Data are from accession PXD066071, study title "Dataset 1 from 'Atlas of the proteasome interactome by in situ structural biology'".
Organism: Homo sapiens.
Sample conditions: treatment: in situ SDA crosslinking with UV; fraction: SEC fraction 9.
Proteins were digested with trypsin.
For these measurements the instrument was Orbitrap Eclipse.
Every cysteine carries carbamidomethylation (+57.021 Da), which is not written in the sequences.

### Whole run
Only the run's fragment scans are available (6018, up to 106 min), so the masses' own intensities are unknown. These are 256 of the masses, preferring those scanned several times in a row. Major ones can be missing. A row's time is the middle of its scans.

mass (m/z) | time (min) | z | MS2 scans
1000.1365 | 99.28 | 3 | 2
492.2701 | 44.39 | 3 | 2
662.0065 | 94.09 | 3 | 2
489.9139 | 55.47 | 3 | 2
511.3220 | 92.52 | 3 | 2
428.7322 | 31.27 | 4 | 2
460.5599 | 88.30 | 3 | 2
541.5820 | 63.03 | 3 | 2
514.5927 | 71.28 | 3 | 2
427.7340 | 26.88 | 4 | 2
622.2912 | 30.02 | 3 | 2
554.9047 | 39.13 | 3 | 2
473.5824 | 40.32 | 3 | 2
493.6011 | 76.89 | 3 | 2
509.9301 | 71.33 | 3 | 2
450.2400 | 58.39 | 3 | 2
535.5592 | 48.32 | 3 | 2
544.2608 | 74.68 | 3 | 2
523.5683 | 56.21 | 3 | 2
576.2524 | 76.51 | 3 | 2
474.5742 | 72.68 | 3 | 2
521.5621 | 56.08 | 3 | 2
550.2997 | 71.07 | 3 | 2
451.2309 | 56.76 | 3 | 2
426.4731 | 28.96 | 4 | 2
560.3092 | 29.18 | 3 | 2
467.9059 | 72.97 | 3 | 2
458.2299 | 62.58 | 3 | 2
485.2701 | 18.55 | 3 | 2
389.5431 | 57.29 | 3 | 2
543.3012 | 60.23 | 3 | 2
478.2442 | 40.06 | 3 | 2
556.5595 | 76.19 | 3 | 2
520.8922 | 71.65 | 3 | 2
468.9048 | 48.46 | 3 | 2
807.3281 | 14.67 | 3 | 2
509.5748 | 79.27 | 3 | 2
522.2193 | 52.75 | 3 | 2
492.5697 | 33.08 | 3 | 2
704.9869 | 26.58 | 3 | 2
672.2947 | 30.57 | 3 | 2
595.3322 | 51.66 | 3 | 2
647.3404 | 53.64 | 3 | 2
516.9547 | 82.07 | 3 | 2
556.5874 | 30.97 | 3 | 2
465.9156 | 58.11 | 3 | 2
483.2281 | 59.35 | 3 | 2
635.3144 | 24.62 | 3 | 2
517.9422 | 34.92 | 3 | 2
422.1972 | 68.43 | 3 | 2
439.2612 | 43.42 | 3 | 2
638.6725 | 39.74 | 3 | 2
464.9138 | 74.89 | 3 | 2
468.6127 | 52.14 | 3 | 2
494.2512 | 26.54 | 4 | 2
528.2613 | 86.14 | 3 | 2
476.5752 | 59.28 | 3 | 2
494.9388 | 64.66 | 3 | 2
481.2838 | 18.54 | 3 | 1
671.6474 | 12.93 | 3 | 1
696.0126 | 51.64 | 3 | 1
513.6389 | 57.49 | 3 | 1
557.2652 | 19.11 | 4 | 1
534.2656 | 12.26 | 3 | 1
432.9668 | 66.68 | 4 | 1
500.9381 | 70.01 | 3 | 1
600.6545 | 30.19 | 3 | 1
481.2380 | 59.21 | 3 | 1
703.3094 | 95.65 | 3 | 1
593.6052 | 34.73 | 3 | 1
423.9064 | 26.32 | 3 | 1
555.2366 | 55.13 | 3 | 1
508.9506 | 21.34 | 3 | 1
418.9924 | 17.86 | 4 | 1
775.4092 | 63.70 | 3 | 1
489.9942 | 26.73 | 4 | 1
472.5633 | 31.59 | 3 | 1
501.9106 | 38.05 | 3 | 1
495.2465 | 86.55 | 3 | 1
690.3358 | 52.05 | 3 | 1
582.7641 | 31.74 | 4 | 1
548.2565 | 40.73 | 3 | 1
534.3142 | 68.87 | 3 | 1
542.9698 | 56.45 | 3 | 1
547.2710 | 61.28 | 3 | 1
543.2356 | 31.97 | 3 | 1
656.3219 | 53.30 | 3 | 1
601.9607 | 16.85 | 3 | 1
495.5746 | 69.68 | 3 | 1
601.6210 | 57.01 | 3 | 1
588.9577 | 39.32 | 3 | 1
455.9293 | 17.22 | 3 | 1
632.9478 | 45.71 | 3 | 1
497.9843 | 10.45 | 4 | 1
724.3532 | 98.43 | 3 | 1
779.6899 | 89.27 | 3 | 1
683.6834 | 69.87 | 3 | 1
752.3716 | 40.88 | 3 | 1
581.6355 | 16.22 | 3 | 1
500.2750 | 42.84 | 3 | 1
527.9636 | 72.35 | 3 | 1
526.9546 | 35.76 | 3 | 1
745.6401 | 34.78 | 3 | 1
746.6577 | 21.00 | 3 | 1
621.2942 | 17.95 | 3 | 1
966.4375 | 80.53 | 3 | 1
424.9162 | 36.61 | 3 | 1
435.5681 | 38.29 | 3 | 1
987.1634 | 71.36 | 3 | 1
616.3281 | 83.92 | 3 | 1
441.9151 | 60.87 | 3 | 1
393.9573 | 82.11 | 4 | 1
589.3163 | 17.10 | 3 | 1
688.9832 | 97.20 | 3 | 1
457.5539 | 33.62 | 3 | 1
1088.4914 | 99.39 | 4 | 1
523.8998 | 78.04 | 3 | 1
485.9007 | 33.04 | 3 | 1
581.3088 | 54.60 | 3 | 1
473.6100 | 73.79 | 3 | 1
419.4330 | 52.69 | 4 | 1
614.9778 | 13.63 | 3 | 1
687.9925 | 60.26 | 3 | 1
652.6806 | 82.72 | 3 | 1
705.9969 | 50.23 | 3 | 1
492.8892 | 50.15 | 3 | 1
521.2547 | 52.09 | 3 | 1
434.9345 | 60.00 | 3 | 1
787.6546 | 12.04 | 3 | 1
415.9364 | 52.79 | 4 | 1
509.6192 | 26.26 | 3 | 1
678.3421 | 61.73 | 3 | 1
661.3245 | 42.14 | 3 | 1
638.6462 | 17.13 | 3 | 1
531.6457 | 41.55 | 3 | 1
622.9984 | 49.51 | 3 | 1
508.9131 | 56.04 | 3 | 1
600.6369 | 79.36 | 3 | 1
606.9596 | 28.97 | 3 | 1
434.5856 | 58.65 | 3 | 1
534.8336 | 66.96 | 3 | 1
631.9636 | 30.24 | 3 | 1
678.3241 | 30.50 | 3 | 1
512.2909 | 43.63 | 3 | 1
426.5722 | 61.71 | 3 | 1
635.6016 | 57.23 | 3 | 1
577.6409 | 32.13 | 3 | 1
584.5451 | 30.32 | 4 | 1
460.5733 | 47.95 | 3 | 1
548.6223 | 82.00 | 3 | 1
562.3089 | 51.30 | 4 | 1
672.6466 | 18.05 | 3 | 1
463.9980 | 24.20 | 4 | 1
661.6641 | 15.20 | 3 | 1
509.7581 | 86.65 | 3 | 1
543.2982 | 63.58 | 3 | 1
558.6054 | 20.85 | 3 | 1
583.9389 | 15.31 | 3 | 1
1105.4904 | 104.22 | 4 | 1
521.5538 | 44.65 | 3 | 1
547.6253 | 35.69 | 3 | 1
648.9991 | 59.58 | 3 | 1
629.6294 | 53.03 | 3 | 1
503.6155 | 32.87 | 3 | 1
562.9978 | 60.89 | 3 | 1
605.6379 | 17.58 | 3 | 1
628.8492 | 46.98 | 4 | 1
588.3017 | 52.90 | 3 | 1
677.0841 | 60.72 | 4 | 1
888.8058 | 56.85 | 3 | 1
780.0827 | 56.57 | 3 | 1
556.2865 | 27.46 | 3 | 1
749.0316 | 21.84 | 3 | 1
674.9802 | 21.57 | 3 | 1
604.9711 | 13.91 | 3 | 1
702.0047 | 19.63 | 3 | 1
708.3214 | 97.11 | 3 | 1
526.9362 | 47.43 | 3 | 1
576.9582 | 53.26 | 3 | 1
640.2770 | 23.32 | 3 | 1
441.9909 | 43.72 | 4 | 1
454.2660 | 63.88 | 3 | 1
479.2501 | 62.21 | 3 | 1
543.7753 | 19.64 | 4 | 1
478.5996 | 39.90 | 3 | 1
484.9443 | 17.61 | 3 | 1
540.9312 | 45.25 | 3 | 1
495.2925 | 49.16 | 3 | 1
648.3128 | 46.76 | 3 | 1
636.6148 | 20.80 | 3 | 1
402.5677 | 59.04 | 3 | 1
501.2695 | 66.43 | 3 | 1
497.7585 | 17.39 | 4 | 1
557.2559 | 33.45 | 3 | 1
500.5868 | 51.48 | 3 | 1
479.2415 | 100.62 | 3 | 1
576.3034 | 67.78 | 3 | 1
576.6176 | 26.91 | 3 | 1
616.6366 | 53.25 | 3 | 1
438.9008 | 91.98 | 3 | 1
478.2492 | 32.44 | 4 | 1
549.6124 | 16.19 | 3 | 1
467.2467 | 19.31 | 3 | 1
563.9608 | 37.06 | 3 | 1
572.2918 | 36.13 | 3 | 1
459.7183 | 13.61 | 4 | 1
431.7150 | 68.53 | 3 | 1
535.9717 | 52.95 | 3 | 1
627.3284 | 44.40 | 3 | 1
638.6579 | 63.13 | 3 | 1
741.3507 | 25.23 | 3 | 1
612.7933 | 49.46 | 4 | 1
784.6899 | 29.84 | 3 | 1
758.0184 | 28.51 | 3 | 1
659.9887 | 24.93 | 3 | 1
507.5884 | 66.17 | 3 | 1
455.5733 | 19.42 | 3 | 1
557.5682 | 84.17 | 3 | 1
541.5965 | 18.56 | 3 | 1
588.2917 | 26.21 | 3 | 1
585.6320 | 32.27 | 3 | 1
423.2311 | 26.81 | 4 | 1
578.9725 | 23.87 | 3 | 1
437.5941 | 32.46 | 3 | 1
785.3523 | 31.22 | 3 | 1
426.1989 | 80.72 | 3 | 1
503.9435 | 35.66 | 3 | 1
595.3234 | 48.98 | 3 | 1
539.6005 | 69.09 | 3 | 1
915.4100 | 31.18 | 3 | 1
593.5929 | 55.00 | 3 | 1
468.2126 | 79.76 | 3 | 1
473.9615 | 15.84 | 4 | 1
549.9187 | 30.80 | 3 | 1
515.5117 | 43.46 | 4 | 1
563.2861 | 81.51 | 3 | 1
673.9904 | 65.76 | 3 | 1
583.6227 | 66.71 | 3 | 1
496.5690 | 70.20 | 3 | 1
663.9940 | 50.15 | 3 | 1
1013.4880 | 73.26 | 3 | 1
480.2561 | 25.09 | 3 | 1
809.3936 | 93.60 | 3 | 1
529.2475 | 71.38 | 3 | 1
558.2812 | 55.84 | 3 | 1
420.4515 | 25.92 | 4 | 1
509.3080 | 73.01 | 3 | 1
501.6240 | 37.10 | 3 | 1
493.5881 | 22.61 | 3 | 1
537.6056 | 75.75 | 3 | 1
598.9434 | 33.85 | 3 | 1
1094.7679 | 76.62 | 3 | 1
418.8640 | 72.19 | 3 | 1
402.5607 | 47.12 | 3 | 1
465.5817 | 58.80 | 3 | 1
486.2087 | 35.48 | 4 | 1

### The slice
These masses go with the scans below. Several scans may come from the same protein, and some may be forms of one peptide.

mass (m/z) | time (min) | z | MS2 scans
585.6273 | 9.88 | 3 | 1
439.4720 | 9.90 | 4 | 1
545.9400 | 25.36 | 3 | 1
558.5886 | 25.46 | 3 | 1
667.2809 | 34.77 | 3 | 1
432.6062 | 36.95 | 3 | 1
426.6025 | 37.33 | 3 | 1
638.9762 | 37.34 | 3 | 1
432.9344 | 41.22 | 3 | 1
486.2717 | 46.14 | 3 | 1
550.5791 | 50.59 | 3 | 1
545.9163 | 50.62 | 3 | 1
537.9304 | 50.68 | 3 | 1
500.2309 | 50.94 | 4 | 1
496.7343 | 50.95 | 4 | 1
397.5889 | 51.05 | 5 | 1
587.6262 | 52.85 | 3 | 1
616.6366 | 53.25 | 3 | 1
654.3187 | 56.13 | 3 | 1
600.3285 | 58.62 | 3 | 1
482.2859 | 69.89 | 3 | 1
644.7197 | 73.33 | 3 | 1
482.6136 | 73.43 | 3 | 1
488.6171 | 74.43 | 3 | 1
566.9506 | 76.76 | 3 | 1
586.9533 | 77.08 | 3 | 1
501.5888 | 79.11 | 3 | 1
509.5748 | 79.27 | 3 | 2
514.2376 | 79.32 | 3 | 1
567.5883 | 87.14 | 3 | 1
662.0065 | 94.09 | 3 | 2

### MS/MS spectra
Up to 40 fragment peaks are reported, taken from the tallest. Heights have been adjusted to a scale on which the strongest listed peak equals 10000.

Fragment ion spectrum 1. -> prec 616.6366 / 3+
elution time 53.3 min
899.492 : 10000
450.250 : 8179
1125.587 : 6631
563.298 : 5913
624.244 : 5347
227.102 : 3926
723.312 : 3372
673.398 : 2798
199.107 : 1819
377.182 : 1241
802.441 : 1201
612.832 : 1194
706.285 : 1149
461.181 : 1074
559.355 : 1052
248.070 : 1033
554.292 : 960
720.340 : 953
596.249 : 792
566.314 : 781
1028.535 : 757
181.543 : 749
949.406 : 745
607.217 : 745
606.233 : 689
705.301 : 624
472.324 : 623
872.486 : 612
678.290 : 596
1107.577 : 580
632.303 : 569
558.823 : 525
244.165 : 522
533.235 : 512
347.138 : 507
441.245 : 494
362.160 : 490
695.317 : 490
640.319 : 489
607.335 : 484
Marked peaks:
199.107  PE-CO internal
227.102  PE internal
248.070  b2+
347.138  b3+
377.182  VNY internal
441.245  y8-H2O++
450.250  y8++
461.181  b4+
472.324  y4+
554.292  y10-H2O++
559.355  y5+
563.298  y10++
596.249  a5+
606.233  b5-H2O+
607.217  b5-NH3+
612.832  y11++
624.244  b5+
673.398  y6+
695.317  a6+
705.301  b6-H2O+
706.285  b6-NH3+
723.312  b6+
802.441  y7+
899.492  y8+
949.406  b8+
1028.535  y9+
1107.577  y10-H2O+
1125.587  y10+
Sequence: SCVNYVPEPENSALLR
Confidence in the match: 0.99
Competing matches: none found
Protein: 26S proteasome non-ATPase regulatory subunit 2 (PSMD2, Q13200)

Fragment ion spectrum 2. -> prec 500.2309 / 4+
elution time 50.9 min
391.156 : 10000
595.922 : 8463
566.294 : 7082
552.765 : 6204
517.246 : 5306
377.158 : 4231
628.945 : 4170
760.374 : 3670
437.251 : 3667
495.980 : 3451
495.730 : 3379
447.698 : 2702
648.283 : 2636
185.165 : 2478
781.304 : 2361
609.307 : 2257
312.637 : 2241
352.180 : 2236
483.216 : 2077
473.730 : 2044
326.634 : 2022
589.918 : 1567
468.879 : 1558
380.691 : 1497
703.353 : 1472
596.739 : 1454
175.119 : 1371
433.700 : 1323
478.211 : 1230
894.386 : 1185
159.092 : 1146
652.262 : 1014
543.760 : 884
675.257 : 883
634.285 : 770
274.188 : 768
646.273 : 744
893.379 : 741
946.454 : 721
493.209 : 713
Marked peaks:
159.092  W immonium
175.119  y1+
185.165  a2+
274.188  y2+
352.180  y5++
380.691  y6++
437.251  y3+
473.730  y7++
495.730  precursor-H2O++++
495.980  precursor-NH3++++
517.246  y8++
543.760  y9-H2O++
552.765  y9++
566.294  y4+
595.922  y15+++
609.307  y10++
628.945  y16+++
652.262  b6+
703.353  y5+
760.374  y6+
781.304  b7+
893.379  y15++
894.386  b8+
946.454  y7+
Sequence: LVGSQEELASWGHEYVR with a calcium ion in place of two protons (+37.947 Da) (unlocalised)
Confidence in the match: 0.90
Competing matches: none found
Protein: 26S proteasome non-ATPase regulatory subunit 2 (PSMD2, Q13200)

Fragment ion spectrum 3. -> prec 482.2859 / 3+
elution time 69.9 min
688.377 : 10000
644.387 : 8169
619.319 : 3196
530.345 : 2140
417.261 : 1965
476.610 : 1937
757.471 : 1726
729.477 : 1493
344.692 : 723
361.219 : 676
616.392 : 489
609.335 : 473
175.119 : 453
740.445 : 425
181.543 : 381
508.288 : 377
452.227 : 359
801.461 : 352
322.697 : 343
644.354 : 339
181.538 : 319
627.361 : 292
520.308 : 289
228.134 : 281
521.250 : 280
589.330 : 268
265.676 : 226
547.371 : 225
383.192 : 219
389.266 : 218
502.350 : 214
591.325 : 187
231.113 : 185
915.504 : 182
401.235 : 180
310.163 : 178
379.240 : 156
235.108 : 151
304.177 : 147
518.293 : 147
Marked peaks:
175.119  y1+
228.134  LN internal
231.113  T[-18.0106]F internal
235.108  FS internal
265.676  b4++
304.177  b2+
322.697  b5++
344.692  y6++
361.219  y3+
379.240  b6++
389.266  a3+
401.235  y7++
417.261  b3+
476.610  precursor-NH3+++
502.350  a4+
508.288  y4+
530.345  b4+
591.325  y5+
616.392  a5+
627.361  b5-NH3+
644.387  b5+
688.377  y6+
729.477  a6+
740.445  b6-NH3+
757.471  b6+
801.461  y7+
915.504  y8+
Sequence: RFILNLPT[-18.0106]FSVR
Confidence in the match: 0.65
Competing matches: none found
Protein: Proteasome subunit beta type-2 (PSMB2, P49721), if the peptide is right

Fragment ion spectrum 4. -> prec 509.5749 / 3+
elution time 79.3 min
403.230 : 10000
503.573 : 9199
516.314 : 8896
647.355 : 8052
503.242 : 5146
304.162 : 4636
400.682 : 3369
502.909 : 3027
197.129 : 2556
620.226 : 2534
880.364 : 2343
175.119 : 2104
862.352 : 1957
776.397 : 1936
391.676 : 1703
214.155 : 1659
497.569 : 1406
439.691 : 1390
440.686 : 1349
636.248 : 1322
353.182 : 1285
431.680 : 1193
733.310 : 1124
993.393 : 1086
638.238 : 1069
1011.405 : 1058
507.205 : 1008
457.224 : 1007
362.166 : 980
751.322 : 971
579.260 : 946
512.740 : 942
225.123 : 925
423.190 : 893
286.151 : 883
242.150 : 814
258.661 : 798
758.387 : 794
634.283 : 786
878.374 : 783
Marked peaks:
175.119  y1+
214.155  a2+
225.123  b2-NH3+
242.150  b2+
258.661  y4++
286.151  y2-H2O+
304.162  y2+
353.182  b3-NH3+
403.230  y3+
503.573  precursor-H2O+++
512.740  y8-H2O++
516.314  y4+
579.260  y9++
620.226  b5-H2O+
634.283  y10-H2O++
638.238  b5+
647.355  y5+
733.310  b6-H2O+
751.322  b6+
758.387  y6-H2O+
776.397  y6+
862.352  b7-H2O+
880.364  b7+
993.393  b8-H2O+
1011.405  b8+
Sequence: QLQDELEMLVER + an aluminium ion in place of three protons (+23.958 Da) (site open)
Confidence in the match: 0.90
Competing matches: none found
Protein: 26S proteasome non-ATPase regulatory subunit 2 (PSMD2, Q13200)

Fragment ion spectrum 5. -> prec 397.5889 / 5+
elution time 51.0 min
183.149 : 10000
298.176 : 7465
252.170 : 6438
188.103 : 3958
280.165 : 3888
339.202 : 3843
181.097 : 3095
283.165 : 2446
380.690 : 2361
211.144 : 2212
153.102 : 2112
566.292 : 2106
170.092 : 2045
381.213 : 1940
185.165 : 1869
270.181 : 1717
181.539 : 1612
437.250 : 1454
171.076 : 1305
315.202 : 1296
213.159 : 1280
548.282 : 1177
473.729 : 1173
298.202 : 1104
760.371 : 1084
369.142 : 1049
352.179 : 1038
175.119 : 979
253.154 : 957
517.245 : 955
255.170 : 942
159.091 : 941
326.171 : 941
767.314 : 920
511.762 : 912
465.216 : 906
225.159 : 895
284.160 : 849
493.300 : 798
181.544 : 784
Relative to scan 2, this peptide measures about 13.99 Da lighter. The peaks in common include scan 2's y1+, y3+, y4+, y5++, y6+, y6++, y7++ and y8++. Shifted by that mass: scan 2's b7+ to 767.314.
Marked peaks:
159.091  W immonium
175.119  y1+
185.165  a2+
213.159  b2+
252.170  b3-H2O+
270.181  b3+
339.202  b4-H2O+
352.179  y5++
380.690  y6++
437.250  y3+
465.216  y7-NH3++
473.729  y7++
517.245  y8++
548.282  y4-H2O+
566.292  y4+
760.371  y6+
767.314  b7+
Sequence: LVGSQEELASWGHEYVR with an aluminium ion in place of three protons (+23.958 Da) (unlocalised)
Confidence in the match: 0.90
Competing matches: none found
Protein: 26S proteasome non-ATPase regulatory subunit 2 (PSMD2, Q13200)

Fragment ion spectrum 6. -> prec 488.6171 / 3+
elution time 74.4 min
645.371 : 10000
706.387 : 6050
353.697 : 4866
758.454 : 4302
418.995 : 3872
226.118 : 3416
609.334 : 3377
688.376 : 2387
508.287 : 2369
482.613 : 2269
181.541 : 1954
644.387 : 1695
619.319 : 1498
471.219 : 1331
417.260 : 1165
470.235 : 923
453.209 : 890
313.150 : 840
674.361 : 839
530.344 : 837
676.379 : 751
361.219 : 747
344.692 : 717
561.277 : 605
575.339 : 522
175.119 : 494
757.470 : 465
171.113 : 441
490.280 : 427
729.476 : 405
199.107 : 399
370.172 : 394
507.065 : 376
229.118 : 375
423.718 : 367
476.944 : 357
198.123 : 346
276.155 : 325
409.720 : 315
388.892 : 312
Marked peaks:
171.113  PT-CO internal
175.119  y1+
199.107  PT internal
229.118  LN[+0.9840] internal
344.692  y6-H2O++
353.697  y6++
361.219  y3+
417.260  b3+
482.613  precursor-H2O+++
490.280  y4-H2O+
508.287  y4+
530.344  b4+
609.334  y5+
645.371  b5+
688.376  y6-H2O+
706.387  y6+
758.454  b6+
Sequence: RFILN[+0.9840]LPTFSVR
Confidence in the match: 0.99
Competing matches: none found
Protein: Proteasome subunit beta type-2 (PSMB2, P49721)

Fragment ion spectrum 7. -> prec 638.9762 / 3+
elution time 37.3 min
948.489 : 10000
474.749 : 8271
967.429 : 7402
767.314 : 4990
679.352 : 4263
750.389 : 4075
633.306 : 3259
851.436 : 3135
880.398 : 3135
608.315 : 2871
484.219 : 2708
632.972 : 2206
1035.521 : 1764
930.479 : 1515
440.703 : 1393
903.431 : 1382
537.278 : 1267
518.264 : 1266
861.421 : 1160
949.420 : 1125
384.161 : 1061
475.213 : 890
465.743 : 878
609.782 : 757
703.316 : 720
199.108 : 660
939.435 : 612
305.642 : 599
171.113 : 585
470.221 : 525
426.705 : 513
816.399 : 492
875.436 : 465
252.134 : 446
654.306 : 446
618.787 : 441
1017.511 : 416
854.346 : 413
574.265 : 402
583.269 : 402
Marked peaks:
171.113  PT-CO internal
199.108  PT internal
384.161  b6++
440.703  b7++
465.743  y9-H2O++
474.749  y9++
475.213  b4+
484.219  b8++
518.264  y10++
537.278  y4+
574.265  b10-H2O++
583.269  b10++
608.315  y5+
609.782  b11-H2O++
618.787  b11++
632.972  precursor-H2O+++
633.306  precursor-NH3+++
654.306  b12++
679.352  y6+
703.316  b6-CH4SO+
750.389  y7+
767.314  b6+
816.399  b7-CH4SO+
851.436  y8+
875.436  y16-H2O++
880.398  b7+
903.431  b8-CH4SO+
930.479  y9-H2O+
939.435  a8+
948.489  y9+
949.420  b8-H2O+
967.429  b8+
1017.511  y10-H2O+
1035.521  y10+
Sequence: M[+15.9949]RNGYELSPTAAANFTR
Confidence in the match: 0.99
Competing matches: none found
Protein: Proteasome subunit beta type-2 (PSMB2, P49721)

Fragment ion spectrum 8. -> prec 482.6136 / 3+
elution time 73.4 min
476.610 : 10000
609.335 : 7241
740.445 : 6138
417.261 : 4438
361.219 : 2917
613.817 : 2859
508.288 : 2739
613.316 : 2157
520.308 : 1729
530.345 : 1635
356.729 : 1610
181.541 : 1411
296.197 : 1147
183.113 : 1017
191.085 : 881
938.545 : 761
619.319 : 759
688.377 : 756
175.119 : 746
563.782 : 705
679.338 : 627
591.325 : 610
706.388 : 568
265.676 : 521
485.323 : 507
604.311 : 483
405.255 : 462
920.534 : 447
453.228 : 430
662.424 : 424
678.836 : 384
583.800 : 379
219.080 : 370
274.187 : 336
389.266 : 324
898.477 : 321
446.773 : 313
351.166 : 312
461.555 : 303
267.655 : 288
Relative to scan 6, the neutral mass is about 18.01 Da lighter. Shared peaks include that scan's b3+, b4+, y1+, y3+, y4+, y5+ and y6+. Shifted by that mass: scan 6's b6+ to 740.445.
Marked peaks:
175.119  y1+
265.676  b4++
274.187  y2+
361.219  y3+
389.266  a3+
417.261  b3+
476.610  precursor-H2O+++
508.288  y4+
530.345  b4+
591.325  y5-H2O+
609.335  y5+
688.377  y6-H2O+
706.388  y6+
740.445  b6+
898.477  y8-H2O+
920.534  b8-H2O+
938.545  b8+
Sequence: RFILN[-17.0265]LPTFSVR
Confidence in the match: 0.75
Competing matches: none found
Protein: Proteasome subunit beta type-2 (PSMB2, P49721), if the peptide is right

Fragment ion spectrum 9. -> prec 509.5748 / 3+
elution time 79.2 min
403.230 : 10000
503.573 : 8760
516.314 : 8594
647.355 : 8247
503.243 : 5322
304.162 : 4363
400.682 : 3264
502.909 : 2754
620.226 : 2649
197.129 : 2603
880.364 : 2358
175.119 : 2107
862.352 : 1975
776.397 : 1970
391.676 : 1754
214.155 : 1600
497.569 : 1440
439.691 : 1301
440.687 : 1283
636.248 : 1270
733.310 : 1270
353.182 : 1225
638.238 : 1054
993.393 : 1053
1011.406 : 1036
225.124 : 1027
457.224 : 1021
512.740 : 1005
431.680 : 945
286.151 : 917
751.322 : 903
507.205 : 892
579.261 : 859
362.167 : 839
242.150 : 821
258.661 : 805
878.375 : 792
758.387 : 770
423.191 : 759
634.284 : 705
Same precursor as scan 4 and at about the same time. The peaks in common include that scan's y1+, y2+, y3+, y4+, y4++, y5+, y6+ and y9++.
Marked peaks:
175.119  y1+
214.155  a2+
225.124  b2-NH3+
242.150  b2+
258.661  y4++
286.151  y2-H2O+
304.162  y2+
353.182  b3-NH3+
403.230  y3+
503.573  precursor-H2O+++
512.740  y8-H2O++
516.314  y4+
579.261  y9++
620.226  b5-H2O+
634.284  y10-H2O++
638.238  b5+
647.355  y5+
733.310  b6-H2O+
751.322  b6+
758.387  y6-H2O+
776.397  y6+
862.352  b7-H2O+
880.364  b7+
993.393  b8-H2O+
1011.406  b8+
Sequence: QLQDELEMLVER, carrying an aluminium ion in place of three protons (+23.958 Da) at an undetermined site
Confidence in the match: 0.90
Competing matches: none found
Protein: 26S proteasome non-ATPase regulatory subunit 2 (PSMD2, Q13200)

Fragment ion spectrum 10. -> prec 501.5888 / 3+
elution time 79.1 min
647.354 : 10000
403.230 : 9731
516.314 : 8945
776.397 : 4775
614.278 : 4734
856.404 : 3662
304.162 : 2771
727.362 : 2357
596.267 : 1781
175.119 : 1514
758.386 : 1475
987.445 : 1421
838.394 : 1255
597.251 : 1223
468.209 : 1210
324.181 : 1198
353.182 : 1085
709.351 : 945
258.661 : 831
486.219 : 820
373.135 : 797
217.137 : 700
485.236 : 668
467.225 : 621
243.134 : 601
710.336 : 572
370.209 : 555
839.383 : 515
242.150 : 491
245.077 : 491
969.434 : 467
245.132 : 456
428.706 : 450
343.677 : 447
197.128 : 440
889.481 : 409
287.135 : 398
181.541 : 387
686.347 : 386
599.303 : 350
Against scan 9, the neutral mass is about 23.96 Da lighter. Shared peaks include that scan's b2+, y1+, y2+, y3+, y4+, y4++, y5+ and y6+. Shifted by that mass: scan 9's b5+ to 614.278, b6+ to 727.362, b7+ to 856.404, b8+ to 987.445.
Marked peaks:
175.119  y1+
217.137  ML-CO internal
242.150  b2+
243.134  EL internal
245.077  DE internal
245.132  ML internal
258.661  y4++
287.135  y2-NH3+
304.162  y2+
324.181  y5++
353.182  b3-NH3+
370.209  b3+
373.135  QDE internal
403.230  y3+
467.225  b4-H2O+
468.209  b4-NH3+
485.236  b4+
486.219  LQDE internal
516.314  y4+
596.267  b5-H2O+
597.251  b5-NH3+
614.278  b5+
647.354  y5+
709.351  b6-H2O+
710.336  b6-NH3+
727.362  b6+
758.386  y6-H2O+
776.397  y6+
838.394  b7-H2O+
839.383  b7-NH3+
856.404  b7+
889.481  y7+
969.434  b8-H2O+
987.445  b8+
Sequence: QLQDELEMLVER
Confidence in the match: 0.99
Competing matches: none found
Protein: 26S proteasome non-ATPase regulatory subunit 2 (PSMD2, Q13200)

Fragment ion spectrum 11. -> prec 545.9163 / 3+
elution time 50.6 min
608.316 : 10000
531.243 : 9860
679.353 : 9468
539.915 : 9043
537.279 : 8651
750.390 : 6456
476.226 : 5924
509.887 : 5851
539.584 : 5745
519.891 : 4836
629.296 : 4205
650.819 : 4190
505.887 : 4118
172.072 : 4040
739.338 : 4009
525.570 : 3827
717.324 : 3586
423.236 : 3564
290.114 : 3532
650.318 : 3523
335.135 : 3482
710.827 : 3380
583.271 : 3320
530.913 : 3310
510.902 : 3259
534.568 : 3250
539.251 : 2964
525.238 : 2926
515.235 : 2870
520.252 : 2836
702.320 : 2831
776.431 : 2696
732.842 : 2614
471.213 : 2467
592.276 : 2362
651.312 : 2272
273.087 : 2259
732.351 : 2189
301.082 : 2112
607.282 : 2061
Against scan 7, the neutral mass is about 279.18 Da lighter. Shared peaks include that scan's y4+, y5+, y6+ and y7+.
Marked peaks:
172.072  b2+
335.135  b3+
423.236  y3+
520.252  y4-NH3+
537.279  y4+
539.915  precursor-H2O+++
608.316  y5+
651.312  y12++
679.353  y6+
732.842  y13++
750.390  y7+
Sequence: NGYELSPTAAANFTR, carrying an aluminium ion in place of three protons (+23.958 Da) at an undetermined site
Confidence in the match: 0.90
Competing matches: none found
Protein: Proteasome subunit beta type-2 (PSMB2, P49721)

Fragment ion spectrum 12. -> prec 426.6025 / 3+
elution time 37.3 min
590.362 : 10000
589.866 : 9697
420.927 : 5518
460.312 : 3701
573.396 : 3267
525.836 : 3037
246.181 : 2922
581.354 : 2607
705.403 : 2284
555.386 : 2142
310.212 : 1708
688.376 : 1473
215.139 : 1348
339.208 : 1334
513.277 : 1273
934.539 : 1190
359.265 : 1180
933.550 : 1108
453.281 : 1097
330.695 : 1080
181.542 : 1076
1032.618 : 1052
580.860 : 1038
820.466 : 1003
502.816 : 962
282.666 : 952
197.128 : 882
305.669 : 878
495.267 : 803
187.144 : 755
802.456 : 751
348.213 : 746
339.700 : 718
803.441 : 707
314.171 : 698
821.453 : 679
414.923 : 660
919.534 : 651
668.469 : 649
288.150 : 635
Marked peaks: no assignments
Sequence: unassigned

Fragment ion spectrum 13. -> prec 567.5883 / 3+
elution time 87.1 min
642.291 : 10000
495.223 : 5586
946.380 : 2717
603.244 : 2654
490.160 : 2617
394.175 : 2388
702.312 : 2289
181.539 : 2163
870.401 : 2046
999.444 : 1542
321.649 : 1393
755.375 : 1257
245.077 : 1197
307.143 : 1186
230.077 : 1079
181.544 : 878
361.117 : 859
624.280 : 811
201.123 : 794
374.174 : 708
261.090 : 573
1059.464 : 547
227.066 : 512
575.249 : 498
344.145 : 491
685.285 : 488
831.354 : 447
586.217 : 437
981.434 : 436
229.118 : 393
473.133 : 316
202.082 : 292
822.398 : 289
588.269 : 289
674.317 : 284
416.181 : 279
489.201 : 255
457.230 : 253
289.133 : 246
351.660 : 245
Marked peaks:
201.123  VE-CO internal
202.082  a2+
227.066  ED-H2O internal
229.118  VE internal
230.077  b2+
245.077  ED internal
261.090  ME internal
289.133  y2-H2O+
307.143  y2+
321.649  y5++
344.145  VED internal
361.117  b3+
374.174  MEL internal
394.175  y3+
457.230  LVED internal
473.133  b4-NH3+
489.201  DMEL internal
490.160  b4+
495.223  y4+
575.249  a5+
586.217  b5-NH3+
603.244  b5+
624.280  y5-H2O+
642.291  y5+
674.317  a6+
685.285  b6-NH3+
702.312  b6+
755.375  y6+
831.354  b7+
870.401  y7+
946.380  b8+
981.434  y8-H2O+
999.444  y8+
1059.464  b9+
Sequence: NDMELVEDIFTSCK
Confidence in the match: 0.99
Competing matches: none found
Protein: 26S proteasome non-ATPase regulatory subunit 2 (PSMD2, Q13200)

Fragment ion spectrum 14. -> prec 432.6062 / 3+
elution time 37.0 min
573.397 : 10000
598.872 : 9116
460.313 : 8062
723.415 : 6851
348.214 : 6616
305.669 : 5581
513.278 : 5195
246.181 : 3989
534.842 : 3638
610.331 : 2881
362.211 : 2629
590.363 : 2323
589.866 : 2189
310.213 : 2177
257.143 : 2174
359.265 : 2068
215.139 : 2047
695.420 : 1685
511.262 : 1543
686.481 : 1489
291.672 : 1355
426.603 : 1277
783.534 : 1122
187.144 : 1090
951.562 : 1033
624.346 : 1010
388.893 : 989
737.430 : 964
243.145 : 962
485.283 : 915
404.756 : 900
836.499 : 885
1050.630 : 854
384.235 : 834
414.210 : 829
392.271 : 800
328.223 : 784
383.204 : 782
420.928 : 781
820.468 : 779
Marked peaks:
187.144  LT-CO internal
215.139  LT internal
246.181  y2+
257.143  b4++
305.669  b5++
310.213  LLT-H2O internal
328.223  LLT internal
359.265  y3+
362.211  b6++
383.204  REP internal
384.235  b3+
392.271  y7++
414.210  QRE internal
426.603  precursor-H2O+++
460.313  y4+
485.283  a4+
511.262  QREP internal
513.278  b4+
534.842  y9++
573.397  y5+
589.866  y10-H2O++
590.363  y10-NH3++
598.872  y10++
610.331  b5+
686.481  y6+
695.420  a6+
723.415  b6+
783.534  y7+
836.499  b7+
1050.630  b9+
Sequence: VQREPLLTLVK
Confidence in the match: 0.99
Competing matches: none found
Protein: 26S proteasome non-ATPase regulatory subunit 2 (PSMD2, Q13200)

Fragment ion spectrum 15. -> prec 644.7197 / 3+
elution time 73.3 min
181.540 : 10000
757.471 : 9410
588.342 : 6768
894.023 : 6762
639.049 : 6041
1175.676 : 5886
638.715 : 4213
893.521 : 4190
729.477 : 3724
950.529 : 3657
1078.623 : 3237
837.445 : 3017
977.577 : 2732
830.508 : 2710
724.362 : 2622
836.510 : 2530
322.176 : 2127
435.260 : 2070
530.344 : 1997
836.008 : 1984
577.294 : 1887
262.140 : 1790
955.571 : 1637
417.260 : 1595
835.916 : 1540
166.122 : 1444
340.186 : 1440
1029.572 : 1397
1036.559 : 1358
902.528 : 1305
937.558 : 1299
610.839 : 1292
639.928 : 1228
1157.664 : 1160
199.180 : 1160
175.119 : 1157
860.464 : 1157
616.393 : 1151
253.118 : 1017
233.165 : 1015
Marked peaks:
262.140  y2+
417.260  b3+
530.344  b4+
588.342  y10++
638.715  precursor-H2O+++
639.049  precursor-NH3+++
729.477  a6+
757.471  b6+
830.508  y7+
836.008  b14++
836.510  b7-H2O+
893.521  b15++
894.023  b15++ isotope
937.558  b8-H2O+
955.571  b8+
977.577  y8+
1078.623  y9+
1157.664  y10-H2O+
1175.676  y10+
Sequence: RFILNLPTFSVRIIDK
Confidence in the match: 0.99
Competing matches: none found
Protein: Proteasome subunit beta type-2 (PSMB2, P49721)

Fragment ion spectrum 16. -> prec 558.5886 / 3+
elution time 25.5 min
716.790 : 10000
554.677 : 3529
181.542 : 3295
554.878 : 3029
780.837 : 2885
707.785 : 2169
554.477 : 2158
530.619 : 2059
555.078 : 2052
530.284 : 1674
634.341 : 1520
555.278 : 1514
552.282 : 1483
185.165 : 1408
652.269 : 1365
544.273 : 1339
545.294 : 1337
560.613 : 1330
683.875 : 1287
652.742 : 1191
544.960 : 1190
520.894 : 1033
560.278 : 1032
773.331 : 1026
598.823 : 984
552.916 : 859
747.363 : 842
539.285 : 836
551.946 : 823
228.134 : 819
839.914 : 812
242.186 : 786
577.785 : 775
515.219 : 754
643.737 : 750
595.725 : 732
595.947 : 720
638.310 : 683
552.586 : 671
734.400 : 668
Marked peaks:
242.186  b2+
520.894  y13+++
544.273  y5+
552.586  precursor-H2O+++
552.916  precursor-NH3+++
595.725  y10++
652.269  y11++
707.785  y12-H2O++
716.790  y12++
780.837  y13++
Sequence: LKEIYENMAPGENK and a calcium ion in place of two protons (+37.947 Da), position not fixed by the fragments
Confidence in the match: 0.40
Competing matches: none found
Protein: 26S proteasome non-ATPase regulatory subunit 2 (PSMD2, Q13200), if the peptide is right

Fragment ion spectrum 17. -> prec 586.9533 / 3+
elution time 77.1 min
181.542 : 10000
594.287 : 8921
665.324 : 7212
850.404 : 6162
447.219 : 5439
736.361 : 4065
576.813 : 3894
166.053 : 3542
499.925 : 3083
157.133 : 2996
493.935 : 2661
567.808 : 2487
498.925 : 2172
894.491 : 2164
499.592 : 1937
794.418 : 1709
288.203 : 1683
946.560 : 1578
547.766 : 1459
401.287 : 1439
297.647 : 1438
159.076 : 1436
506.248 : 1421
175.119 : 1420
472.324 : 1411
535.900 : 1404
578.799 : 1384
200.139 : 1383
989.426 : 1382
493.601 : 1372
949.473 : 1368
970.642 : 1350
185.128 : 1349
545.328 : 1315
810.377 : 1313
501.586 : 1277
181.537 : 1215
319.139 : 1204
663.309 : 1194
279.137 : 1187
Marked peaks:
159.076  b2+
297.647  y5++
319.139  NGF internal
447.219  y4+
594.287  y5+
663.309  b7+
665.324  y6+
736.361  y7+
810.377  b8+
850.404  y8+
949.473  y9+
Sequence: ASSFVNGFVNAAFGQDK
Confidence in the match: 0.99
Competing matches: none found
Protein: 26S proteasome non-ATPase regulatory subunit 2 (PSMD2, Q13200)

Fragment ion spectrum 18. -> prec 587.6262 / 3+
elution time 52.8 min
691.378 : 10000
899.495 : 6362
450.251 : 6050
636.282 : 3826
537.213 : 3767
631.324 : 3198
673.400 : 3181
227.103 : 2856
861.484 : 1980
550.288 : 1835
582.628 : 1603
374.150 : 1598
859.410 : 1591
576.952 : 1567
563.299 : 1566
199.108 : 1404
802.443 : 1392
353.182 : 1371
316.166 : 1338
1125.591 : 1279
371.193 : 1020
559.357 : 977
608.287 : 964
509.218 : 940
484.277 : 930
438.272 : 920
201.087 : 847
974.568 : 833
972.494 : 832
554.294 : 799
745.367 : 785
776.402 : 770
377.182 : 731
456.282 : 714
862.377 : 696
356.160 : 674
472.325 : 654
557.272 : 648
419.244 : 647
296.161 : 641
Relative to scan 1, the neutral mass is about 87.03 Da lighter. Shared peaks include scan 1's y4+, y5+, y6+, y7+, y8+, y8++, y10+ and y10++. Shifted by that mass: that scan's b4+ to 374.150 (b3+ here), b5+ to 537.213 (b4+ here), b6+ to 636.282 (b5+ here), b8+ to 862.377 (b7+ here).
Marked peaks:
199.108  PE-CO internal
227.103  PE internal
374.150  b3+
377.182  VNY internal
450.251  y8++
472.325  y4+
509.218  a4+
537.213  b4+
554.294  y10-H2O++
559.357  y5+
563.299  y10++
608.287  a5+
636.282  b5+
673.400  y6+
802.443  y7+
862.377  b7+
899.495  y8+
1125.591  y10+
Sequence: CVNYVPEPENSALLR
Confidence in the match: 0.99
Competing matches: none found
Protein: 26S proteasome non-ATPase regulatory subunit 2 (PSMD2, Q13200)

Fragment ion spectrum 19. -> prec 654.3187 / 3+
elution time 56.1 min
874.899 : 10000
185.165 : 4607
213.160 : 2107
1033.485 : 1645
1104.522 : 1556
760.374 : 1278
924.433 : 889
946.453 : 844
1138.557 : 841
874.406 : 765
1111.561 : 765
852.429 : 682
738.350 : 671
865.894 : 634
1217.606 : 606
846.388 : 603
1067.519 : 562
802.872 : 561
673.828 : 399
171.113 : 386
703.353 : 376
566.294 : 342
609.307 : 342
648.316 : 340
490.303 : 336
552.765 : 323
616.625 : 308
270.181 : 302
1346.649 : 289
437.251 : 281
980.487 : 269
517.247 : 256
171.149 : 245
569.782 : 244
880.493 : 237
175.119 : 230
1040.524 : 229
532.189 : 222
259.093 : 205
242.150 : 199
Compared with scan 5, this peptide measures about 22.97 Da lighter. The peaks in common include scan 5's b2+, b3+, y1+, y3+, y4+, y6+ and y8++.
Marked peaks:
175.119  y1+
185.165  a2+
213.160  b2+
259.093  Q[+0.9840]E internal
270.181  b3+
437.251  y3+
517.247  y8++
552.765  y9++
566.294  y4+
609.307  y10++
616.625  y16+++
648.316  precursor-H2O+++
673.828  y11++
703.353  y5+
738.350  y12++
760.374  y6+
802.872  y13++
846.388  y14++
865.894  y15-H2O++
874.899  y15++
924.433  y16++
946.453  y7+
1033.485  y8+
1104.522  y9+
1217.606  y10+
1346.649  y11+
Sequence: LVGSQ[+0.9840]EELASWGHEYVR
Confidence in the match: 0.99
Competing matches: none found
Protein: 26S proteasome non-ATPase regulatory subunit 2 (PSMD2, Q13200)

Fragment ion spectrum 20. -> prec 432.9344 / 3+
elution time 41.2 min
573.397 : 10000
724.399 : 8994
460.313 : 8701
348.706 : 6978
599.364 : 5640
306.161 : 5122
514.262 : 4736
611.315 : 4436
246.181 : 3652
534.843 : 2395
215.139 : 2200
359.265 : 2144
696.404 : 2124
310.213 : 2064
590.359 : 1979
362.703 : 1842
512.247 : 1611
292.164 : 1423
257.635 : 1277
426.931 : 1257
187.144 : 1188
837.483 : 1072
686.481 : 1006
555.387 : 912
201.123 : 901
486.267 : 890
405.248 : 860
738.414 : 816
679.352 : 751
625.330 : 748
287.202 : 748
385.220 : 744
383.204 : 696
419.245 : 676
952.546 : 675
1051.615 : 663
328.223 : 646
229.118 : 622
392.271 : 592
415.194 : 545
Relative to scan 14, the neutral mass is about 0.98 Da heavier. Recurring here: that scan's y2+, y3+, y4+, y5+, y6+, y7++ and y9++. Shifted by that mass, divided by the ion's charge: scan 14's b3+ to 385.220, b4+ to 514.262, b4++ to 257.635, b5+ to 611.315, b5++ to 306.161.
Marked peaks:
187.144  LT-CO internal
201.123  a2+
215.139  LT internal
229.118  b2+
246.181  y2+
257.635  b4++
287.202  y5++
306.161  b5++
310.213  LLT-H2O internal
328.223  LLT internal
359.265  y3+
362.703  b6++
383.204  REP internal
385.220  b3+
392.271  y7++
415.194  Q[+0.9840]RE internal
419.245  b7++
426.931  precursor-H2O+++
460.313  y4+
486.267  a4+
512.247  Q[+0.9840]REP internal
514.262  b4+
534.843  y9++
555.387  y5-H2O+
573.397  y5+
590.359  y10-H2O++
599.364  y10++
611.315  b5+
686.481  y6+
696.404  a6+
724.399  b6+
837.483  b7+
1051.615  b9+
Sequence: VQ[+0.9840]REPLLTLVK
Confidence in the match: 0.99
Competing matches: none found
Protein: 26S proteasome non-ATPase regulatory subunit 2 (PSMD2, Q13200)

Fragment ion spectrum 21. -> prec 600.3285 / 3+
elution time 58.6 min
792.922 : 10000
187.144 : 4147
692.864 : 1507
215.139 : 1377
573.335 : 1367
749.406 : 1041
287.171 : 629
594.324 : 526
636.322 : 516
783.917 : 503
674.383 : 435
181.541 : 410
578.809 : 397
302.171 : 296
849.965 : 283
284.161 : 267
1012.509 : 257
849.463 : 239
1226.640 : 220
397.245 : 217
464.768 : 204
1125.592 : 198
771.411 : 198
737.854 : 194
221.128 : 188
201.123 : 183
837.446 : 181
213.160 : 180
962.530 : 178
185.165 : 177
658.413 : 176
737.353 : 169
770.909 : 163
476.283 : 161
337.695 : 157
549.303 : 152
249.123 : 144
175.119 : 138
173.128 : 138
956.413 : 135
Marked peaks:
173.128  LS-CO internal
175.119  y1+
187.144  a2+
201.123  LS internal
215.139  b2+
284.161  b3-H2O+
287.171  y5++
302.171  b3+
337.695  y6++
397.245  b4-H2O+
476.283  y4+
573.335  y5+
578.809  y9++
594.324  precursor-H2O+++
636.322  y10++
674.383  y6+
692.864  y11++
749.406  y12++
783.917  y13-H2O++
792.922  y13++
837.446  y7+
849.463  y14++
849.965  y14++ isotope
962.530  b8+
1125.592  b9+
1226.640  b10+
Sequence: TLSILDRYYTPTISR
Confidence in the match: 0.99
Competing matches: none found
Protein: Proteasome subunit beta type-2 (PSMB2, P49721)

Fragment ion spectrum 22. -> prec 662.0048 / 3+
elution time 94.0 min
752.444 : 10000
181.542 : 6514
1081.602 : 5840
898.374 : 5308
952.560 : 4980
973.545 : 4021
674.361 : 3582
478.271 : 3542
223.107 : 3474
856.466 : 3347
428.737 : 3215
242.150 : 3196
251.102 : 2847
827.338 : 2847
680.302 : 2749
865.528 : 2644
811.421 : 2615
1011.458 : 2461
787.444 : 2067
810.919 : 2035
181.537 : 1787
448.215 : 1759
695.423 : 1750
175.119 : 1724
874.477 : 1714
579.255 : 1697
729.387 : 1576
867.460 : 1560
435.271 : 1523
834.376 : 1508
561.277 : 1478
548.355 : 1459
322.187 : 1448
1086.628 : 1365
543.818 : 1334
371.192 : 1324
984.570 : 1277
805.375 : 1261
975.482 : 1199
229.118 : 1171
Marked peaks:
175.119  y1+
229.118  DI internal
371.192  AADI internal
428.737  b8-H2O++
448.215  y4+
478.271  b9-H2O++
543.818  b10++
561.277  b5+
579.255  y5+
674.361  b6+
680.302  y6+
787.444  b7+
827.338  y7+
834.376  y8-CH4SO+
856.466  b8-H2O+
874.477  b8+
898.374  y8+
973.545  b9+
1011.458  y9+
1086.628  b10+
Sequence: RFAADIISVLAM[+15.9949]TMSGER
Confidence in the match: 0.99
Competing matches: none found
Protein: 26S proteasome non-ATPase regulatory subunit 2 (PSMD2, Q13200)

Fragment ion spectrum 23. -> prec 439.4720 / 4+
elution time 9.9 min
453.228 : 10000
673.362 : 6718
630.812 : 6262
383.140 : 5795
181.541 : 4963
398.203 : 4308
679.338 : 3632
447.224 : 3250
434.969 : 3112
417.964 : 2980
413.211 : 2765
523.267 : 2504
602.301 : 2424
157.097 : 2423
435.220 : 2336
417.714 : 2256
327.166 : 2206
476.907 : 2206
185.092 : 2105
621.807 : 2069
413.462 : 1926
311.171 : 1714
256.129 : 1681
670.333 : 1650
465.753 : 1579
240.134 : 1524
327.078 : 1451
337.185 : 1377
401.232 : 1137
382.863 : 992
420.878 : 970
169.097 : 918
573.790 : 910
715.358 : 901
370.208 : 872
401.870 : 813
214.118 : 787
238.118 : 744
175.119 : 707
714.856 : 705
Marked peaks:
157.097  a2+
169.097  PA internal
175.119  y1+
185.092  b2+
214.118  AAA internal
238.118  b3-H2O+
240.134  PAA internal
256.129  b3+
311.171  PAAA internal
327.166  b4+
337.185  y6++
370.208  a5+
382.863  y10+++
398.203  b5+
401.232  y7++
401.870  y11+++
417.714  y17++++
417.964  y17++++ isotope
420.878  y12+++
434.969  precursor-H2O++++
435.220  precursor-NH3++++
453.228  y13+++
465.753  y8++
476.907  y14+++
523.267  y9++
573.790  y10++
602.301  y11++
621.807  y12-H2O++
630.812  y12++
670.333  y13-H2O++
673.362  y6+
679.338  y13++
714.856  y14++
715.358  y14++ isotope
Sequence: SPAAAPGGTDEKPSGKER
Confidence in the match: 0.99
Competing matches: none found
Protein: 26S proteasome non-ATPase regulatory subunit 2 (PSMD2, Q13200)

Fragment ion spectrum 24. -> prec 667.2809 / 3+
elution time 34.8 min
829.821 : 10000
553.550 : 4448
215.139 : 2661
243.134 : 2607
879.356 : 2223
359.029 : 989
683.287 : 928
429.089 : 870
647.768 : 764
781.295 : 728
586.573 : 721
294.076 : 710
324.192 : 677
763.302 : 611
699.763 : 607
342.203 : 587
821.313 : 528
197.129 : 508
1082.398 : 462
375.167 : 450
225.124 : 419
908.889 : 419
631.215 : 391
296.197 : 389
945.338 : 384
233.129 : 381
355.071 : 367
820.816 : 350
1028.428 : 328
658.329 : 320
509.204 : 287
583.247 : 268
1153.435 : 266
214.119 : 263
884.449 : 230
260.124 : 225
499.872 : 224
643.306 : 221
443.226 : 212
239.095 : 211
Marked peaks:
197.129  VP internal
215.139  a2+
225.124  b2-H2O+
243.134  b2+
294.076  y2+
324.192  b3-H2O+
342.203  b3+
375.167  PYN internal
553.550  y14+++
586.573  y15+++
631.215  y5+
699.763  y12++
781.295  y13++
820.816  y14-H2O++
821.313  y14-NH3++
829.821  y14++
879.356  y15++
945.338  y8+
1082.398  y9+
1153.435  y10+
Sequence: EIVPYNMAHNAEHEACD
Confidence in the match: 0.99
Competing matches: none found
Protein: 26S proteasome non-ATPase regulatory subunit 2 (PSMD2, Q13200)

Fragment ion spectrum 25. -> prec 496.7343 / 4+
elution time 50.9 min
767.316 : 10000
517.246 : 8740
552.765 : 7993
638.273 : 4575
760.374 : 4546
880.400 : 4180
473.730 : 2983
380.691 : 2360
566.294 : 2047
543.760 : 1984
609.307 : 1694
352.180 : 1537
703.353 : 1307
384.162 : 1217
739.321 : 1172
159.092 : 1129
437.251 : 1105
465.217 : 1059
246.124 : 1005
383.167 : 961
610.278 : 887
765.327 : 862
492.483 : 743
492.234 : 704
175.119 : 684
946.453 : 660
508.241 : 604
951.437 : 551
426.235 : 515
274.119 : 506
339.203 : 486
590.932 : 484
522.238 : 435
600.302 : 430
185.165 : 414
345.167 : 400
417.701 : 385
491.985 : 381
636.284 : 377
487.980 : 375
Same neutral mass as scan 5, at another charge and at about the same time. Shared peaks include scan 5's y1+, y3+, y4+, y5++, y6+, y6++, y7++ and y8++.
Marked peaks:
159.092  W immonium
175.119  y1+
185.165  a2+
246.124  SW-CO internal
274.119  SW internal
339.203  b4-H2O+
345.167  y8+++
352.180  y5++
380.691  y6++
437.251  y3+
465.217  y7-NH3++
473.730  y7++
492.234  precursor-H2O++++
492.483  precursor-H2O++++ isotope
508.241  y8-H2O++
517.246  y8++
543.760  y9-H2O++
552.765  y9++
566.294  y4+
600.302  y10-H2O++
609.307  y10++
610.278  a6+
638.273  b6+
703.353  y5+
739.321  a7+
760.374  y6+
765.327  b14-H2O++
767.316  b7+
880.400  b8+
946.453  y7+
951.437  b9+
Sequence: LVGSQEELASWGHEYVR plus an aluminium ion in place of three protons (+23.958 Da), site not determined
Confidence in the match: 0.90
Competing matches: none found
Protein: 26S proteasome non-ATPase regulatory subunit 2 (PSMD2, Q13200)

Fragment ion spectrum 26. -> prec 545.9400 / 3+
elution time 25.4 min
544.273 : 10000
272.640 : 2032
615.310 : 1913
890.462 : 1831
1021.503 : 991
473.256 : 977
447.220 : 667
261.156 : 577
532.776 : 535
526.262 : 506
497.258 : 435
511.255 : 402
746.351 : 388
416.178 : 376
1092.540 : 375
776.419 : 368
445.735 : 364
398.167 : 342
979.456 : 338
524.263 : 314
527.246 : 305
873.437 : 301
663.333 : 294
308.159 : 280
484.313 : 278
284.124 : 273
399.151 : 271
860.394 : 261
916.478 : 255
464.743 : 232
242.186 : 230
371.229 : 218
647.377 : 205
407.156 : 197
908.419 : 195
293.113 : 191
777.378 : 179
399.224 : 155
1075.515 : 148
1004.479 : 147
Marked peaks:
242.186  b2+
261.156  y2+
272.640  y5++
284.124  PGE internal
293.113  YE internal
308.159  y6++
371.229  b3+
398.167  PGEN internal
407.156  YEN internal
445.735  b7++
447.220  y4+
484.313  b4+
511.255  b8++
526.262  y5-H2O+
527.246  y5-NH3+
544.273  y5+
615.310  y6+
647.377  b5+
746.351  y7+
776.419  b6+
860.394  y8+
873.437  b7-NH3+
890.462  b7+
1004.479  b8-NH3+
1021.503  b8+
1075.515  b9-NH3+
1092.540  b9+
Sequence: LKEIYENMAPGENK
Confidence in the match: 0.99
Competing matches: none found
Protein: 26S proteasome non-ATPase regulatory subunit 2 (PSMD2, Q13200)

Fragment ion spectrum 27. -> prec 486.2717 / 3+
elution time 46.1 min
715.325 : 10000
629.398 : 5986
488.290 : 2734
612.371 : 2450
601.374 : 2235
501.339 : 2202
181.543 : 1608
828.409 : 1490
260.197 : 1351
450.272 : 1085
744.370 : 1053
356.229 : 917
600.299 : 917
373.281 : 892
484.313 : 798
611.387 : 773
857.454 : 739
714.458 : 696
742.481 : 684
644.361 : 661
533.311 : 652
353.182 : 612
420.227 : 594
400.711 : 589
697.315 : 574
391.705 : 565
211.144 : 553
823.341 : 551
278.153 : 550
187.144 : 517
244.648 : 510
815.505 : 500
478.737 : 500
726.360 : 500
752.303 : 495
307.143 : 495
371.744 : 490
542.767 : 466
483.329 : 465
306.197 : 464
Marked peaks:
306.197  y5-H2O++
371.744  y6++
611.387  y5-H2O+
612.371  y5-NH3+
629.398  y5+
697.315  b6-H2O+
715.325  b6+
742.481  y6+
828.409  b7+
Sequence: DIKDENILIDLR
Confidence in the match: 0.60
Competing matches: none found
Protein: Serine/threonine-protein kinase pim-2 (PIM2, Q9P1W9), if the peptide is right

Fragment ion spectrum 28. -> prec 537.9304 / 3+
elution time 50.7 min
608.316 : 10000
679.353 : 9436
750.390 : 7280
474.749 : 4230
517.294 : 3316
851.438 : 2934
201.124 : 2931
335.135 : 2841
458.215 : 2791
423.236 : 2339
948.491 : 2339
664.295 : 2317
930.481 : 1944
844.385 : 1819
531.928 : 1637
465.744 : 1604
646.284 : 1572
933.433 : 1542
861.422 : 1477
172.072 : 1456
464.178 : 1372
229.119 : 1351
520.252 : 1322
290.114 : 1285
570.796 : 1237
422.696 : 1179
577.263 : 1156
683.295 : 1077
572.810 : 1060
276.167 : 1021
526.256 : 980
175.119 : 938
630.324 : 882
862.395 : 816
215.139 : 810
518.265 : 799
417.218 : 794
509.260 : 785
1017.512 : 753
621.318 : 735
Relative to scan 11, this peptide measures about 23.96 Da lighter. Shared peaks include that scan's b2+, b3+, y3+, y5+, y6+ and y7+.
Marked peaks:
172.072  b2+
175.119  y1+
201.124  LS internal
276.167  y2+
335.135  b3+
417.218  y8-H2O++
423.236  y3+
464.178  b4+
465.744  y9-H2O++
474.749  y9++
509.260  y10-H2O++
518.265  y10++
520.252  y4-NH3+
531.928  precursor-H2O+++
577.263  b5+
608.316  y5+
630.324  y12-H2O++
646.284  b6-H2O+
664.295  b6+
679.353  y6+
750.390  y7+
844.385  b8-H2O+
851.438  y8+
862.395  b8+
930.481  y9-H2O+
933.433  b9+
948.491  y9+
1017.512  y10-H2O+
Sequence: NGYELSPTAAANFTR
Confidence in the match: 0.99
Competing matches: none found
Protein: Proteasome subunit beta type-2 (PSMB2, P49721)

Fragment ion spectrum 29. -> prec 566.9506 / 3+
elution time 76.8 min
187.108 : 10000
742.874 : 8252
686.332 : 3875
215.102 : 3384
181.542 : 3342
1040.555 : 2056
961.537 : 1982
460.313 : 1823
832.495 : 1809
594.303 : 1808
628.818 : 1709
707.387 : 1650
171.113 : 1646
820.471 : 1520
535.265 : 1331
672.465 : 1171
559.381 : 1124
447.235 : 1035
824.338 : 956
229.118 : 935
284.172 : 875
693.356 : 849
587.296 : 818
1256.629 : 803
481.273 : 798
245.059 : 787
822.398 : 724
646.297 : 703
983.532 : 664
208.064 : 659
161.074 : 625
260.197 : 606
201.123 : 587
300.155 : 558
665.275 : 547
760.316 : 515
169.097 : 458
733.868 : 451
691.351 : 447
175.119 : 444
Marked peaks:
187.108  a2+
201.123  LD-CO internal
215.102  b2+
229.118  LD internal
284.172  y2+
447.235  y3+
594.303  y4+
628.818  y10++
686.332  y11++
707.387  y5+
733.868  y12-H2O++
742.874  y12++
820.471  y6+
983.532  y7+
1040.555  y8+
1256.629  y10+
Sequence: DVLDSEGYLLFYHK
Confidence in the match: 0.99
Competing matches: none found
Protein: Ubiquitin carboxyl-terminal hydrolase 27 (USP27X, A6NNY8) (or a close relative)

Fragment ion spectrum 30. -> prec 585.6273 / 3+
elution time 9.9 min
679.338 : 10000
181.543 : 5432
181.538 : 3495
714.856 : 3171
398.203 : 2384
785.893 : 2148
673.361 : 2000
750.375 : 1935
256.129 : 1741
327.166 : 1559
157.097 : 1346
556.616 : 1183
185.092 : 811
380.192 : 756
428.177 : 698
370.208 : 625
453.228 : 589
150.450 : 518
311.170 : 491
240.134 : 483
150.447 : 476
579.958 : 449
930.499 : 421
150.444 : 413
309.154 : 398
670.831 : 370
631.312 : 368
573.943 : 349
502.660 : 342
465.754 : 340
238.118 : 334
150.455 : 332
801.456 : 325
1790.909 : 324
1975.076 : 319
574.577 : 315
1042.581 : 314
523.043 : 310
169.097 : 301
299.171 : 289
The same neutral mass as scan 23, at another charge and at about the same time. The peaks in common include scan 23's b2+, b3+, b4+, b5+, y6+, y8++, y13++ and y14++.
Marked peaks:
157.097  a2+
169.097  PA internal
185.092  b2+
238.118  b3-H2O+
240.134  PAA internal
256.129  b3+
299.171  a4+
309.154  b4-H2O+
311.170  PAAA internal
327.166  b4+
370.208  a5+
380.192  b5-H2O+
398.203  b5+
428.177  PGGTD internal
465.754  y8++
556.616  y17+++
670.831  y13-NH3++
673.361  y6+
679.338  y13++
714.856  y14++
750.375  y15++
785.893  y16++
801.456  y7+
930.499  y8+
Sequence: SPAAAPGGTDEKPSGKER
Confidence in the match: 0.90
Competing matches: none found
Protein: 26S proteasome non-ATPase regulatory subunit 2 (PSMD2, Q13200)

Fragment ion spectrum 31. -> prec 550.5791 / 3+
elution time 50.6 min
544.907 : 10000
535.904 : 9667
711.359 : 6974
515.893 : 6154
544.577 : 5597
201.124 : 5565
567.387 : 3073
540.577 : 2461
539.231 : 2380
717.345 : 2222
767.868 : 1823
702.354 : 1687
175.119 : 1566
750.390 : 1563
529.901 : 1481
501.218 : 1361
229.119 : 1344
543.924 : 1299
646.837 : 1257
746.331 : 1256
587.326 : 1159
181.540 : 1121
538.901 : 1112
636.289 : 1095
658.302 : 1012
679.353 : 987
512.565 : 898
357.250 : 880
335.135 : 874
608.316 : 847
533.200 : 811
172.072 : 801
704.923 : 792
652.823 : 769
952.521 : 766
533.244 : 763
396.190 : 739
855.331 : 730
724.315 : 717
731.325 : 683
Marked peaks:
172.072  b2+
175.119  y1+
335.135  b3+
512.565  y14+++
544.577  precursor-H2O+++
544.907  precursor-NH3+++
608.316  y5+
658.302  y12++
679.353  y6+
731.325  y13-NH3++
750.390  y7+
Sequence: NGYELSPTAAANFTR plus a calcium ion in place of two protons (+37.947 Da), site not determined
Confidence in the match: 0.40
Competing matches: none found
Protein: Proteasome subunit beta type-2 (PSMB2, P49721), if the peptide is right

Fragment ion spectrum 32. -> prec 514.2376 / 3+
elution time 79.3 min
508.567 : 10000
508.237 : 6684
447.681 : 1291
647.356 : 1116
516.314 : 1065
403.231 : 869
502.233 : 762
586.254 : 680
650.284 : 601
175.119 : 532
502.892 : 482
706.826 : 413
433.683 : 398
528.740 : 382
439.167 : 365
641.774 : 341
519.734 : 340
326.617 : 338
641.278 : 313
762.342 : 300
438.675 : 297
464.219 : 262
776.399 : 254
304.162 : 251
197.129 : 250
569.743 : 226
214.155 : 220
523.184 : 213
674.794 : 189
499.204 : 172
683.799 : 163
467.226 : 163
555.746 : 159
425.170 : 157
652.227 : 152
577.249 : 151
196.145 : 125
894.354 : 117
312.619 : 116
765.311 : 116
Relative to scan 10, the neutral mass is about 37.95 Da heavier. Recurring here: scan 10's y1+, y2+, y3+, y4+, y5+ and y6+. Shifted by that mass: that scan's b4+ to 523.184, b5+ to 652.227, b6+ to 765.311, b7+ to 894.354.
Marked peaks:
175.119  y1+
214.155  a2+
304.162  y2+
403.231  y3+
508.237  precursor-H2O+++
508.567  precursor-NH3+++
516.314  y4+
523.184  b4+
577.249  y9-H2O++
586.254  y9++
641.278  y10-H2O++
641.774  y10-NH3++
647.356  y5+
650.284  y10++
652.227  b5+
706.826  y11++
765.311  b6+
776.399  y6+
894.354  b7+
Sequence: QLQDELEMLVER + a calcium ion in place of two protons (+37.947 Da) (site open)
Confidence in the match: 0.90
Competing matches: none found
Protein: 26S proteasome non-ATPase regulatory subunit 2 (PSMD2, Q13200)

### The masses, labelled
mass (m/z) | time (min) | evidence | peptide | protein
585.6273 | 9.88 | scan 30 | SPAAAPGGTDEKPSGKER | PSMD2
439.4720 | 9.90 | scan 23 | SPAAAPGGTDEKPSGKER | PSMD2
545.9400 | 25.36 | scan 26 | LKEIYENMAPGENK | PSMD2
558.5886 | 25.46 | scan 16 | LKEIYENMAPGENK, carrying a calcium ion in place of two protons (+37.947 Da) at an undetermined site (only a guess) | PSMD2, if the peptide is right
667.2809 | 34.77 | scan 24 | EIVPYNMAHNAEHEACD | PSMD2
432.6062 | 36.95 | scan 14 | VQREPLLTLVK | PSMD2
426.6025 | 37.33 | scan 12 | not assigned | -
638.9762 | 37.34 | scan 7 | M[+15.9949]RNGYELSPTAAANFTR | PSMB2
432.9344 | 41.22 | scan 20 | VQ[+0.9840]REPLLTLVK | PSMD2
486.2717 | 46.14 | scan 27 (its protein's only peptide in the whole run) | DIKDENILIDLR (uncertain) | PIM2, if the peptide is right (rests on one peptide)
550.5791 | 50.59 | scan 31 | NGYELSPTAAANFTR + a calcium ion in place of two protons (+37.947 Da) (site open) (only a guess) | PSMB2, if the peptide is right
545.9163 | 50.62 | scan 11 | NGYELSPTAAANFTR and an aluminium ion in place of three protons (+23.958 Da), position not fixed by the fragments | PSMB2
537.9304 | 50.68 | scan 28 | NGYELSPTAAANFTR | PSMB2
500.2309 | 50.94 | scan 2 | LVGSQEELASWGHEYVR with a calcium ion in place of two protons (+37.947 Da) (unlocalised) | PSMD2
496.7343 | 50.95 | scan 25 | LVGSQEELASWGHEYVR and an aluminium ion in place of three protons (+23.958 Da), position not fixed by the fragments | PSMD2
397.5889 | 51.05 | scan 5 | LVGSQEELASWGHEYVR + an aluminium ion in place of three protons (+23.958 Da) (site open) | PSMD2
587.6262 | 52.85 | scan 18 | CVNYVPEPENSALLR | PSMD2
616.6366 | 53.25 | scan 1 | SCVNYVPEPENSALLR | PSMD2
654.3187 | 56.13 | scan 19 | LVGSQ[+0.9840]EELASWGHEYVR | PSMD2
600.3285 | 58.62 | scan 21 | TLSILDRYYTPTISR | PSMB2
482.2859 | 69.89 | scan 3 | RFILNLPT[-18.0106]FSVR (uncertain) | PSMB2, if the peptide is right
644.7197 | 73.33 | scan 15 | RFILNLPTFSVRIIDK | PSMB2
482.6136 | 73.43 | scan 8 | RFILN[-17.0265]LPTFSVR (uncertain) | PSMB2, if the peptide is right
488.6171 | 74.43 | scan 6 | RFILN[+0.9840]LPTFSVR | PSMB2
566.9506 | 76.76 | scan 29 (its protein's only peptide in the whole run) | DVLDSEGYLLFYHK | USP27X (or a close relative) (rests on one peptide)
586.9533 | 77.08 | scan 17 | ASSFVNGFVNAAFGQDK | PSMD2
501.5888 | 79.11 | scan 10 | QLQDELEMLVER | PSMD2
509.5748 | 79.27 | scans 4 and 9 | QLQDELEMLVER with an aluminium ion in place of three protons (+23.958 Da); the site is not settled | PSMD2
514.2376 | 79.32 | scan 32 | QLQDELEMLVER and a calcium ion in place of two protons (+37.947 Da), position not fixed by the fragments | PSMD2
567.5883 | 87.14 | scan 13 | NDMELVEDIFTSCK | PSMD2
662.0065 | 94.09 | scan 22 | RFAADIISVLAM[+15.9949]TMSGER | PSMD2

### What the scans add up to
- Scans 1, 2, 4, 5, 9, 10, 13, 14, 17, 18, 19, 20, 22, 23, 24, 25, 26, 30 and 32: 11 peptides of 26S proteasome non-ATPase regulatory subunit 2 (PSMD2, Q13200). These scans cover residues 16-33, 51-62, 106-137, 144-160, 179-206, 235-250, 273-286 and 373-389 of its 908 residues. Scan 16 may belong here too.
- Scans 6, 7, 11, 15, 21 and 28: 5 peptides of Proteasome subunit beta type-2 (PSMB2, P49721). These scans cover residues 69-85, 139-153 and 170-185 of its 201 residues. Scans 3, 8 and 31 may belong here too.